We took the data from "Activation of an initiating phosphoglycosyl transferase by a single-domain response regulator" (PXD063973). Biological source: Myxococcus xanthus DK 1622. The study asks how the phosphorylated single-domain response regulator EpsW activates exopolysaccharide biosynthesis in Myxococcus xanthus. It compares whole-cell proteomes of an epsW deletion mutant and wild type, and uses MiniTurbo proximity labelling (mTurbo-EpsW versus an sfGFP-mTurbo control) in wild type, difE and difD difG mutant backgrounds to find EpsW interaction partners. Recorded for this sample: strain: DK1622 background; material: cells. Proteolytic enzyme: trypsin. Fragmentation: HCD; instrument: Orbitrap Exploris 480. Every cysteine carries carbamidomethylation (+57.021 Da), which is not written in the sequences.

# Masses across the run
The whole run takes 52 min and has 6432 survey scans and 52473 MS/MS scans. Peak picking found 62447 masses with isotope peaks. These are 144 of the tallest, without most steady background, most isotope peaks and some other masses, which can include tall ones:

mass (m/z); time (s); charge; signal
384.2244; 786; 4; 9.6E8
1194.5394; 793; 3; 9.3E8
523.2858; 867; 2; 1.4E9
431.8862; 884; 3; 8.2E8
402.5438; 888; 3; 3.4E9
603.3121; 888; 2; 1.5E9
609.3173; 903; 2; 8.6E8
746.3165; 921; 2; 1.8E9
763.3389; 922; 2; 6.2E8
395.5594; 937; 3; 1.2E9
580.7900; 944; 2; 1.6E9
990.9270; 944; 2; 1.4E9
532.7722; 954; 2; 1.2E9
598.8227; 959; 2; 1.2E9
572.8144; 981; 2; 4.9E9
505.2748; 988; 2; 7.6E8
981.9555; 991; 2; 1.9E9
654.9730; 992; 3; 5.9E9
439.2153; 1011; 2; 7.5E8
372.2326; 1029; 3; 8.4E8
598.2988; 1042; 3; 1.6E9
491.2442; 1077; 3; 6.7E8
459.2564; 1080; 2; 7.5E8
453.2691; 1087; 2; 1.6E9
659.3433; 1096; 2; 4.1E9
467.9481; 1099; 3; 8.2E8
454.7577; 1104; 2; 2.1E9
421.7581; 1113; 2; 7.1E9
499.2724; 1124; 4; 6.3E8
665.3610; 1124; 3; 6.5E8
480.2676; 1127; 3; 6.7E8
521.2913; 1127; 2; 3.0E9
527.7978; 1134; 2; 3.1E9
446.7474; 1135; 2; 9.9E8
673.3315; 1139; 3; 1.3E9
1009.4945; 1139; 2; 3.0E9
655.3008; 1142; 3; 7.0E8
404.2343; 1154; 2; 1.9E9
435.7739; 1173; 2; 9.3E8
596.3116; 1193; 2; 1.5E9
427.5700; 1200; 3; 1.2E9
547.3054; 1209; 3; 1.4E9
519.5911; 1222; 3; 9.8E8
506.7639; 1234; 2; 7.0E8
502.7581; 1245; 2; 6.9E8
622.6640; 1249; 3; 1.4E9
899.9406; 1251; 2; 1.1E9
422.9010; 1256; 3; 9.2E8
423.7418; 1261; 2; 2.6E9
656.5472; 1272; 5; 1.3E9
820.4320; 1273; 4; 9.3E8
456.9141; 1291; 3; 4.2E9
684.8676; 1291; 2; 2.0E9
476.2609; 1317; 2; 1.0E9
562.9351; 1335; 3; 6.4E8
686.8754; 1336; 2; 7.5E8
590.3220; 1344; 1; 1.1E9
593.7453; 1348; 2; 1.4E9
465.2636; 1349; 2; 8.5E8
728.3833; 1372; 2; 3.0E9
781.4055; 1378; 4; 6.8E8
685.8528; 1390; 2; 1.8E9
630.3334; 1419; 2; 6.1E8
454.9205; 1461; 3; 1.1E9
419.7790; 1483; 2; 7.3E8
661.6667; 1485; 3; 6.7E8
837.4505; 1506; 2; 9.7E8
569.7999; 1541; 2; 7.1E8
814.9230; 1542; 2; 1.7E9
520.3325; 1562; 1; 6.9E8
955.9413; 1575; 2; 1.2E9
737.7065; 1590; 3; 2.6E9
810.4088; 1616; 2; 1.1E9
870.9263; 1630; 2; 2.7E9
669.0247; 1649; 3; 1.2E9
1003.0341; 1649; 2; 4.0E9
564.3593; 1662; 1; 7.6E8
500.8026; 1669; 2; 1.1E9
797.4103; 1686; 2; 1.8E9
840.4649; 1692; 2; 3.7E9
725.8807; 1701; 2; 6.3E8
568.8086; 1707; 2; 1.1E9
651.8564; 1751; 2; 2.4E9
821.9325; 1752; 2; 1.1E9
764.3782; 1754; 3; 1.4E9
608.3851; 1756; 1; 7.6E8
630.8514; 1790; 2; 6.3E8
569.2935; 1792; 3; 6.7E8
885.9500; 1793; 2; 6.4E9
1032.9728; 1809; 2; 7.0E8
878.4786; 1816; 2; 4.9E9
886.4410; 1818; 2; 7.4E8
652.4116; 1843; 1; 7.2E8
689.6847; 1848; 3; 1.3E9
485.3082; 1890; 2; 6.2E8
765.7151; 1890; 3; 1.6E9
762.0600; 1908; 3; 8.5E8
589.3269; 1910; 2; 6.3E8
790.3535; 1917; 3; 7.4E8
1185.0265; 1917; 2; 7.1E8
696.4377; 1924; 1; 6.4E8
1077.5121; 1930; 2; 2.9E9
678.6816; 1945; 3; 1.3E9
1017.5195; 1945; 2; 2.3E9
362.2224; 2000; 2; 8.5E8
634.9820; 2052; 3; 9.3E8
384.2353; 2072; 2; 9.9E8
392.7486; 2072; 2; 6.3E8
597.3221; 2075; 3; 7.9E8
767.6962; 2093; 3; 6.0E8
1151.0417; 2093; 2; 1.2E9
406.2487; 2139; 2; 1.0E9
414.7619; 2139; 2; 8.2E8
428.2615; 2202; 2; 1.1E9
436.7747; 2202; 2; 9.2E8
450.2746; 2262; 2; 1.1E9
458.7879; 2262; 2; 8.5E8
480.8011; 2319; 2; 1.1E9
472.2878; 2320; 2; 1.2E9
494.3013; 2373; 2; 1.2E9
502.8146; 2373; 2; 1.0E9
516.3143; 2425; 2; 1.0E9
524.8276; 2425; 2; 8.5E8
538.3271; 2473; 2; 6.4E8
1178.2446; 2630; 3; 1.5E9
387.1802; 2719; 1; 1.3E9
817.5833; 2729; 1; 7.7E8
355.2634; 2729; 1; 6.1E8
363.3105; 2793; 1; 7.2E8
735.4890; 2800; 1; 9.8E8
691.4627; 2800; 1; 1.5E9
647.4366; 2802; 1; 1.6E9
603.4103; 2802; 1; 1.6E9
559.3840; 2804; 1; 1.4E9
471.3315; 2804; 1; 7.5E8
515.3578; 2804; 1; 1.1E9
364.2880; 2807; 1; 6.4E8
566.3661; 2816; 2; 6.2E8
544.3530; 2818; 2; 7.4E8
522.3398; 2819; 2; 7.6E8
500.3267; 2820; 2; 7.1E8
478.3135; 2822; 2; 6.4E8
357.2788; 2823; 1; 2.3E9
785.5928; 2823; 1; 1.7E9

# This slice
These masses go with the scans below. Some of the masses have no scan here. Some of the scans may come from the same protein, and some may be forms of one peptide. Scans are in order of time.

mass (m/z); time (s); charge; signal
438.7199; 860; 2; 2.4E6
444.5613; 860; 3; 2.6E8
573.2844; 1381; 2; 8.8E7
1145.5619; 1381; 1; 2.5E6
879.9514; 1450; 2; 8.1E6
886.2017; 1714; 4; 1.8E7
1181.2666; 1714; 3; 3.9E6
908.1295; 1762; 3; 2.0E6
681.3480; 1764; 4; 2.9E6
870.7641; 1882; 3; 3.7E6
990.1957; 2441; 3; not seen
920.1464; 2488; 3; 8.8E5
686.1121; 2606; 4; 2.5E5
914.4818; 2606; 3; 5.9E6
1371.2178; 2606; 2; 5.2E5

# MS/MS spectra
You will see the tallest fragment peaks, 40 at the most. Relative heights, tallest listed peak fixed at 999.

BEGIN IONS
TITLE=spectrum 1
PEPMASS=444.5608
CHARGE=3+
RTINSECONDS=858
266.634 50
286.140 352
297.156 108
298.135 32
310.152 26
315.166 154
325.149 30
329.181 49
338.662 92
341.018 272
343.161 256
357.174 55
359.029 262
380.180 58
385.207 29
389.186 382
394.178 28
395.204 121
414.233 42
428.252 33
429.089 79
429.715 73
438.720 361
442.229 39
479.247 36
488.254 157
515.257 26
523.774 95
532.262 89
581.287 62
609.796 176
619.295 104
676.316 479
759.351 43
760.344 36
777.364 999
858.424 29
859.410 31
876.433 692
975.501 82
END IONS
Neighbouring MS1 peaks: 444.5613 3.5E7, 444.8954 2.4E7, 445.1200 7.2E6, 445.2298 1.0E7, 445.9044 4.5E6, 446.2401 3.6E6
Best match: LGDAVVTGSHYGR (confidence 99%)
Fragment ions: {"777.36": "y7", "876.43": "y8", "676.32": "y6", "389.19": "y7²⁺", "438.72": "y8²⁺", "286.14": "b3", "343.16": "int(GDAV)", "609.80": "y12²⁺", "488.25": "y9²⁺", "395.20": "y3", "619.30": "y5", "523.77": "y10²⁺", "338.66": "y6²⁺", "532.26": "y4", "975.50": "y9", "429.72": "y8-H2O²⁺", "581.29": "y11²⁺", "380.18": "y7-H2O²⁺", "357.17": "b4", "266.63": "y4²⁺", "329.18": "a4", "759.35": "y7-H2O", "760.34": "y7-NH3", "479.25": "y9-H2O²⁺", "859.41": "y8-NH3", "858.42": "y8-H2O", "385.21": "int(DAVV)", "310.15": "y5²⁺", "515.26": "y10-NH3²⁺"}

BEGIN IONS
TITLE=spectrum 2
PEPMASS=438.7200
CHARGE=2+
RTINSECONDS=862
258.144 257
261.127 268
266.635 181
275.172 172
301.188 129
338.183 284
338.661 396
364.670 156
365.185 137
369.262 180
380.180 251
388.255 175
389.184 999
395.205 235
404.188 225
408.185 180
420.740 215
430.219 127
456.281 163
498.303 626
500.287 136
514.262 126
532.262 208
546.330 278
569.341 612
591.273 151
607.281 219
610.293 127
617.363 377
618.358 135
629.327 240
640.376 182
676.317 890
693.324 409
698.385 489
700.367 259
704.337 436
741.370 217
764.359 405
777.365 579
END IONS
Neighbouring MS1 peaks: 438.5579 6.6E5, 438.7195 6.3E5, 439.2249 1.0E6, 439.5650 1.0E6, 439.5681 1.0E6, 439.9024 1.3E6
Relative to scan 1, this peptide measures about 455.24 Da lighter. The two peak together, so the shorter may have broken off the longer in the ion source. The peaks in common include that scan's y3, y4, y4²⁺, y6, y6²⁺, y7 and y7²⁺.
Best match: VTGSHYGR (confidence 95%)
Fragment ions: {"389.18": "y7²⁺", "676.32": "y6", "777.37": "y7", "338.66": "y6²⁺", "258.14": "b3", "380.18": "y7-H2O²⁺", "395.21": "y3", "532.26": "y4", "266.64": "y4²⁺"}

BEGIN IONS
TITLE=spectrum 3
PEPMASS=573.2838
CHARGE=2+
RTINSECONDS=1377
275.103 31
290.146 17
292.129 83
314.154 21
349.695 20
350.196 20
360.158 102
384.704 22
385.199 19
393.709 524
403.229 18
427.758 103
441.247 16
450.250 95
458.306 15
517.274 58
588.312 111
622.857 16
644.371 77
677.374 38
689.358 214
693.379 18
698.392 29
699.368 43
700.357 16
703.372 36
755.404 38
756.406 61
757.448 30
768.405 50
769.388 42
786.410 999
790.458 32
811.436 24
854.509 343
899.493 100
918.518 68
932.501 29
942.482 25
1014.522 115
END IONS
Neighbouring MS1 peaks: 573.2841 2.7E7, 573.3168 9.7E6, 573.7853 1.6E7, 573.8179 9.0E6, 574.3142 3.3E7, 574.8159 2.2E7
Best match: MDLPTANLDR (confidence 99%)
Fragment ions: {"786.41": "y7", "393.71": "y7²⁺", "689.36": "y6", "1014.52": "y9", "588.31": "y5", "360.16": "b3", "899.49": "y8", "450.25": "y8²⁺", "517.27": "y4", "768.41": "y7-H2O", "769.39": "y7-NH3", "384.70": "y7-H2O²⁺", "385.20": "y7-NH3²⁺", "403.23": "y3", "290.15": "y2", "441.25": "y8-H2O²⁺"}

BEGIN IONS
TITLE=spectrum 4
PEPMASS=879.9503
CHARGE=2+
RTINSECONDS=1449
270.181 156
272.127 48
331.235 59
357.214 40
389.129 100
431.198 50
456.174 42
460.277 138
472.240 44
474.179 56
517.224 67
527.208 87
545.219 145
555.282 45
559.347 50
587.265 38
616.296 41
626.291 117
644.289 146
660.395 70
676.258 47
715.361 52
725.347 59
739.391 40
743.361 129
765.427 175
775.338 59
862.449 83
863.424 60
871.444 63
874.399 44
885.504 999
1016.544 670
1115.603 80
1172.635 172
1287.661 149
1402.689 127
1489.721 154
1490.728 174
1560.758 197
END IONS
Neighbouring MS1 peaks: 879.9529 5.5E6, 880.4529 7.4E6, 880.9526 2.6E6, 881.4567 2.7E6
Best match: VVASDDGVMPQTVEAIK (confidence 99%)
Fragment ions: {"885.50": "y8", "1016.54": "y9", "1560.76": "y15", "1490.73": "y14 isotope", "1172.64": "y11", "270.18": "b3", "1489.72": "y14", "1287.66": "y12", "644.29": "b7", "460.28": "y4", "743.36": "b8", "1402.69": "y13", "389.13": "int(ASDD)", "1115.60": "y10", "660.40": "y6", "871.44": "precursor-NH3²⁺", "725.35": "b8-H2O", "331.24": "y3", "715.36": "a8", "559.35": "y5", "272.13": "int(DGV)", "555.28": "int(PQTVE)", "472.24": "b5", "874.40": "b9", "616.30": "a7", "357.21": "b4", "587.27": "b6"}

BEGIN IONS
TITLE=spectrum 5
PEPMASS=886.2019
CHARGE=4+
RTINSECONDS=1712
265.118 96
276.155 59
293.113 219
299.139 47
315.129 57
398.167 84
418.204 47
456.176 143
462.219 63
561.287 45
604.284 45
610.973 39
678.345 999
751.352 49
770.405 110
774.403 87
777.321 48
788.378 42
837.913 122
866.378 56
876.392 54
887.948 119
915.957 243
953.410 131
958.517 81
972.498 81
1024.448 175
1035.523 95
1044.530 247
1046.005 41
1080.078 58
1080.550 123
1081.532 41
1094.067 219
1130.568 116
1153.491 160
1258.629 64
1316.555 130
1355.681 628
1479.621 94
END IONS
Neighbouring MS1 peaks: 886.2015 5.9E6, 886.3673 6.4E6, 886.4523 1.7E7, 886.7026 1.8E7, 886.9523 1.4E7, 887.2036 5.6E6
Best match: GEQVKEVKPGYCAEVVGLSGVPGAGDAINVVADEK (confidence 90%)
Fragment ions: {"678.35": "y14²⁺", "1355.68": "y14", "1044.53": "b20²⁺", "915.96": "b17²⁺", "1094.07": "b21²⁺", "837.91": "b15²⁺", "1130.57": "y11", "770.41": "b7", "1035.52": "b20-H2O²⁺", "774.40": "y7", "398.17": "int(PGAGD)", "972.50": "b18²⁺", "958.52": "y9", "1258.63": "y13", "462.22": "y4", "276.16": "y2", "315.13": "b3", "561.29": "y5", "788.38": "b14²⁺", "610.97": "b17³⁺"}
Probable co-eluting peptide: YEYYEASDFWADGR (2+, m/z 886.37): b2 293.11, y4 418.20, b3 456.18, y5 604.28, y6 751.35, y7 866.38, y8 953.41, y9 1024.45, y10 1153.49, y11 1316.56, y12 1479.62

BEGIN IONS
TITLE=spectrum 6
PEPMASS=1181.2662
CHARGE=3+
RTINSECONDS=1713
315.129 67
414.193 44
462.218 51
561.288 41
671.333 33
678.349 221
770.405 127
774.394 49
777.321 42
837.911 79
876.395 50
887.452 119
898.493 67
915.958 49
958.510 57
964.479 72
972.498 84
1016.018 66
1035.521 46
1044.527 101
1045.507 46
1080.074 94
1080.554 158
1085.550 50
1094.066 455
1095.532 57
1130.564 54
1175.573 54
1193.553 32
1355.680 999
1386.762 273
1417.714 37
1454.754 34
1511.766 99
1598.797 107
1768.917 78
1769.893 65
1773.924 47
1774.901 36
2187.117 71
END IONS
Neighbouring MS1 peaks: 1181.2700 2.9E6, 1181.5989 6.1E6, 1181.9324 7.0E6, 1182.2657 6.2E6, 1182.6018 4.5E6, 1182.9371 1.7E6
The same neutral mass as scan 5, at another charge and at about the same time. The peaks in common include that scan's b21²⁺, y4, y5, y7, y9, y11, y14 and y14²⁺.
Best match: GEQVKEVKPGYCAEVVGLSGVPGAGDAINVVADEK (confidence 99%)
Fragment ions: {"1355.68": "y14", "1094.07": "b21²⁺", "678.35": "y14²⁺", "770.41": "b7", "887.45": "b16²⁺", "1598.80": "y17", "1044.53": "b20²⁺", "1511.77": "y16", "972.50": "b18²⁺", "837.91": "b15²⁺", "1768.92": "y19", "2187.12": "b21", "315.13": "b3", "898.49": "b8", "1016.02": "b19²⁺", "958.51": "y9", "1130.56": "y11", "1175.57": "precursor-NH3³⁺", "462.22": "y4", "1085.55": "b21-NH3²⁺", "915.96": "b17²⁺", "774.39": "y7", "1035.52": "b20-H2O²⁺", "414.19": "b4", "561.29": "y5", "1454.75": "y15", "671.33": "b6"}

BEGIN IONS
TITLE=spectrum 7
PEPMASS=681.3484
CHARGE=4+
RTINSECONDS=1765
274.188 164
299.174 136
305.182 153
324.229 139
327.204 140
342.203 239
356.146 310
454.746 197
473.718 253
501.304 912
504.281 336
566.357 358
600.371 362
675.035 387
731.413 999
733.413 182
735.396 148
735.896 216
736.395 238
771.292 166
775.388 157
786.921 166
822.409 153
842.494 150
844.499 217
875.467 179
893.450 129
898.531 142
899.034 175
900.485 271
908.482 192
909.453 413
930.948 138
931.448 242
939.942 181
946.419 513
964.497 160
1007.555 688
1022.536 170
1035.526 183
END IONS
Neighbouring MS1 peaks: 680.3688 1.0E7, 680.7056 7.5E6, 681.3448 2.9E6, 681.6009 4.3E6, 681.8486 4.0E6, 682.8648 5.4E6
Best match: KDLATHELVPEEWGGDTIMVPVSAK (confidence 90%)
Fragment ions: {"731.41": "y7", "501.30": "y5", "1007.56": "b9", "600.37": "y6", "504.28": "b9²⁺", "356.15": "int(PEE)", "931.45": "b17-H2O²⁺ isotope", "342.20": "int(ELV)", "844.50": "y8", "454.75": "b8²⁺", "908.48": "b8", "939.94": "b17²⁺", "964.50": "y18²⁺", "305.18": "y3", "930.95": "b17-H2O²⁺"}

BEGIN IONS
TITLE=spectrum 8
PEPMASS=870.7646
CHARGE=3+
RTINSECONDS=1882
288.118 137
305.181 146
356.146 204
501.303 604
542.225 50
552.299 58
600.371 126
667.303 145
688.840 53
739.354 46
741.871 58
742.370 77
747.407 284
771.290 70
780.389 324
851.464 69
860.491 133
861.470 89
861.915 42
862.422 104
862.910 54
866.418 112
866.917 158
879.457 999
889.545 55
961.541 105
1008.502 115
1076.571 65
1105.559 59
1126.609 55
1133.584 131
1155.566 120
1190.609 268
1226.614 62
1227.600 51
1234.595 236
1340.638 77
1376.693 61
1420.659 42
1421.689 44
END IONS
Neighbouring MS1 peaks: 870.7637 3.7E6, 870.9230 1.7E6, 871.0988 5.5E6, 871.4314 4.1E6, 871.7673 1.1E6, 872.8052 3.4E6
Compared with scan 7, the neutral mass is about 112.09 Da lighter. The peaks in common include scan 7's y3, y5 and y6.
Best match: DLATHELVPEEWGGDTIM[+15.9949]VPVSAK (confidence 99%)
Fragment ions: {"879.46": "b8", "501.30": "y5", "780.39": "b7", "747.41": "y7", "1190.61": "y12", "1234.60": "b11", "356.15": "int(PEE)", "866.92": "y16²⁺ isotope", "305.18": "y3", "667.30": "b6", "860.49": "y8", "1133.58": "y11", "600.37": "y6", "866.42": "y16²⁺", "961.54": "y9", "851.46": "a8", "1076.57": "y10", "1376.69": "y13", "1105.56": "b10", "1126.61": "y12-CH4SO", "688.84": "y13²⁺", "542.23": "int(PEEW)", "739.35": "b13²⁺", "1420.66": "b12"}

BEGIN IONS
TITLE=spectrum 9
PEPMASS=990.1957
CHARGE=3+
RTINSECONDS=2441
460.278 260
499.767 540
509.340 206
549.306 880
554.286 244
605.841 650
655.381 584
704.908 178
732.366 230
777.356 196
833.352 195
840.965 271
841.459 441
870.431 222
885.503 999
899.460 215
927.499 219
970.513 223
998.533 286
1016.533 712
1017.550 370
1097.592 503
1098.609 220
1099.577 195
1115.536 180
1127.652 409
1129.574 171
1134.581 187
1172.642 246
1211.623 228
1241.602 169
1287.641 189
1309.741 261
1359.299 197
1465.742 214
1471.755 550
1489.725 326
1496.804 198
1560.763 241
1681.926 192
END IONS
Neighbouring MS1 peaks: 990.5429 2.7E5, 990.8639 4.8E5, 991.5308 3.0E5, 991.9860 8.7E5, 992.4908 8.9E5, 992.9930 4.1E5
Relative to scan 4, this peptide measures about 1209.68 Da heavier. Shared peaks include that scan's y4, y8, y9, y11, y12, y14 and y15. Shifted by that mass: that scan's b5 to 1681.93 (b17 here).
Best match: ARGADVTDIVVLVVASDDGVMPQTVEAIK (confidence 90%)
Fragment ions: {"885.50": "y8", "549.31": "b11²⁺", "1016.53": "y9", "605.84": "b12²⁺", "655.38": "b13²⁺", "499.77": "b10²⁺", "1097.59": "b11", "841.46": "b17²⁺", "1489.73": "y14", "998.53": "b10", "1309.74": "b13", "460.28": "y4", "1172.64": "y11", "1560.76": "y15", "927.50": "b19²⁺", "899.46": "b9", "1681.93": "b17", "1287.64": "y12", "704.91": "b14²⁺"}

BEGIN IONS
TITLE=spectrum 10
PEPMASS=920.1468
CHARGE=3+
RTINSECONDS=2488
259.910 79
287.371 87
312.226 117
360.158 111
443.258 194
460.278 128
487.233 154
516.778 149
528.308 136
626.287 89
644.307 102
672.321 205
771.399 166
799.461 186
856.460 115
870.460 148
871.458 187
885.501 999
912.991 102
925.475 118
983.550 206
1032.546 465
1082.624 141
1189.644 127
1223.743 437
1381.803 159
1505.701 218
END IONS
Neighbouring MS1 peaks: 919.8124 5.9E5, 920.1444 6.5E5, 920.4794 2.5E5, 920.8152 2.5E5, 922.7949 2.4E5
Best match: GADVTDIVVLVVASDDGVM[+15.9949]PQTVEAIK via the M+1 peak (confidence 90%)
Fragment ions: {"885.50": "y8", "1032.55": "y9", "1505.70": "y14", "983.55": "b10", "672.32": "b7", "443.26": "y8²⁺", "871.46": "b9 isotope", "771.40": "b8", "516.78": "y9²⁺", "870.46": "b9", "1082.62": "b11", "460.28": "y4"}

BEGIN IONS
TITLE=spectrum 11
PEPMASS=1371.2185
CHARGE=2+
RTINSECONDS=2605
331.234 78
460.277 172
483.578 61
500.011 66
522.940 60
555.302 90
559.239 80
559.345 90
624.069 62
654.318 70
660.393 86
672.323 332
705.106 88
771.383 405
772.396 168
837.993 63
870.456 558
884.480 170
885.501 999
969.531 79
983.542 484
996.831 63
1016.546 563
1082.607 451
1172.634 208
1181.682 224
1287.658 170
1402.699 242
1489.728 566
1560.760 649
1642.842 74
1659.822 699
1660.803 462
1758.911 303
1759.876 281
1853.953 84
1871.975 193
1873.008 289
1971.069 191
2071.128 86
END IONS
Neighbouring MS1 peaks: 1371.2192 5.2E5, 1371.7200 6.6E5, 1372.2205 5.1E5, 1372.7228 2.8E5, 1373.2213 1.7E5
Relative to scan 9, the neutral mass is about 227.14 Da lighter. The peaks in common include scan 9's y4, y8, y9, y11, y12, y14 and y15. Shifted by that mass: scan 9's b9 to 672.32 (b7 here), b10 to 771.38 (b8 here), b11 to 870.46 (b9 here), b13 to 1082.61 (b11 here).
Best match: GADVTDIVVLVVASDDGVMPQTVEAIK (confidence 99%)
Fragment ions: {"885.50": "y8", "1659.82": "y16", "1560.76": "y15", "1489.73": "y14", "1016.55": "y9", "870.46": "b9", "983.54": "b10", "1082.61": "b11", "771.38": "b8", "672.32": "b7", "1758.91": "y17", "1402.70": "y13", "1181.68": "b12", "1172.63": "y11", "1871.98": "y18", "1971.07": "y19", "460.28": "y4", "1287.66": "y12", "559.35": "y5", "660.39": "y6", "1853.95": "y18-H2O", "559.24": "b6", "331.23": "y3", "654.32": "b7-H2O"}

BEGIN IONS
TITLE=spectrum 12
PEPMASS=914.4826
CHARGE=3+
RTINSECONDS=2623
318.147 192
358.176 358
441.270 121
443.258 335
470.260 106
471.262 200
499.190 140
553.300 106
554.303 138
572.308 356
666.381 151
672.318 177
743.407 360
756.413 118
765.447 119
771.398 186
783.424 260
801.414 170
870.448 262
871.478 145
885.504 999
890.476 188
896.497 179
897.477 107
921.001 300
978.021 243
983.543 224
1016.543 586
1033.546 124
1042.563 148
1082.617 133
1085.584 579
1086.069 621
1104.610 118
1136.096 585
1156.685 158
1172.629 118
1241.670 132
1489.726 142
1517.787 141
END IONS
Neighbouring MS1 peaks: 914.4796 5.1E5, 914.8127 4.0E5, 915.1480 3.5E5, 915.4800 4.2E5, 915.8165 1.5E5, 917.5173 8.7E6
Same neutral mass as scan 11, at another charge and at about the same time. The peaks in common include that scan's b8, b9, b10, b11, y8, y9, y11 and y14.
Best match: GADVTDIVVLVVASDDGVMPQTVEAIK (confidence 90%)
Fragment ions: {"885.50": "y8", "1016.54": "y9", "443.26": "y8²⁺", "870.45": "b9", "983.54": "b10", "771.40": "b8", "672.32": "b7", "1489.73": "y14", "1082.62": "b11", "1172.63": "y11"}

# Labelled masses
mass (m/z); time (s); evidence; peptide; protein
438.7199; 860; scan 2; VTGSHYGR; infB
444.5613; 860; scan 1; LGDAVVTGSHYGR; infB
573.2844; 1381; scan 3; MDLPTANLDR; infB
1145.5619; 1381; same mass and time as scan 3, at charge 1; MDLPTANLDR; infB
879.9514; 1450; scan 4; VVASDDGVMPQTVEAIK; infB
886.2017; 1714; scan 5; GEQVKEVKPGYCAEVVGLSGVPGAGDAINVVADEK; infB
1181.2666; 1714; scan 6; GEQVKEVKPGYCAEVVGLSGVPGAGDAINVVADEK; infB
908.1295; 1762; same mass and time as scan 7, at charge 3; KDLATHELVPEEWGGDTIMVPVSAK; infB
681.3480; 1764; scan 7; KDLATHELVPEEWGGDTIMVPVSAK; infB
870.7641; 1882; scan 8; DLATHELVPEEWGGDTIM[+15.9949]VPVSAK; infB
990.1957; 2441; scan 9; ARGADVTDIVVLVVASDDGVMPQTVEAIK; infB
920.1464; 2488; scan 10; GADVTDIVVLVVASDDGVM[+15.9949]PQTVEAIK via the M+1 peak; infB
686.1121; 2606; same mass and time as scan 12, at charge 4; GADVTDIVVLVVASDDGVMPQTVEAIK; infB
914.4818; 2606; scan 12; GADVTDIVVLVVASDDGVMPQTVEAIK; infB
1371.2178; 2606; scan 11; GADVTDIVVLVVASDDGVMPQTVEAIK; infB

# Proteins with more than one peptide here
- Scans 1, 2, 3, 4, 5, 6, 7, 8, 9, 10, 11 and 12: 9 peptides of Translation initiation factor IF-2 (infB, Q1DAM6). These scans cover residues 637-665, 681-690, 693-717, 774-786 and 795-829 of its 1072 residues.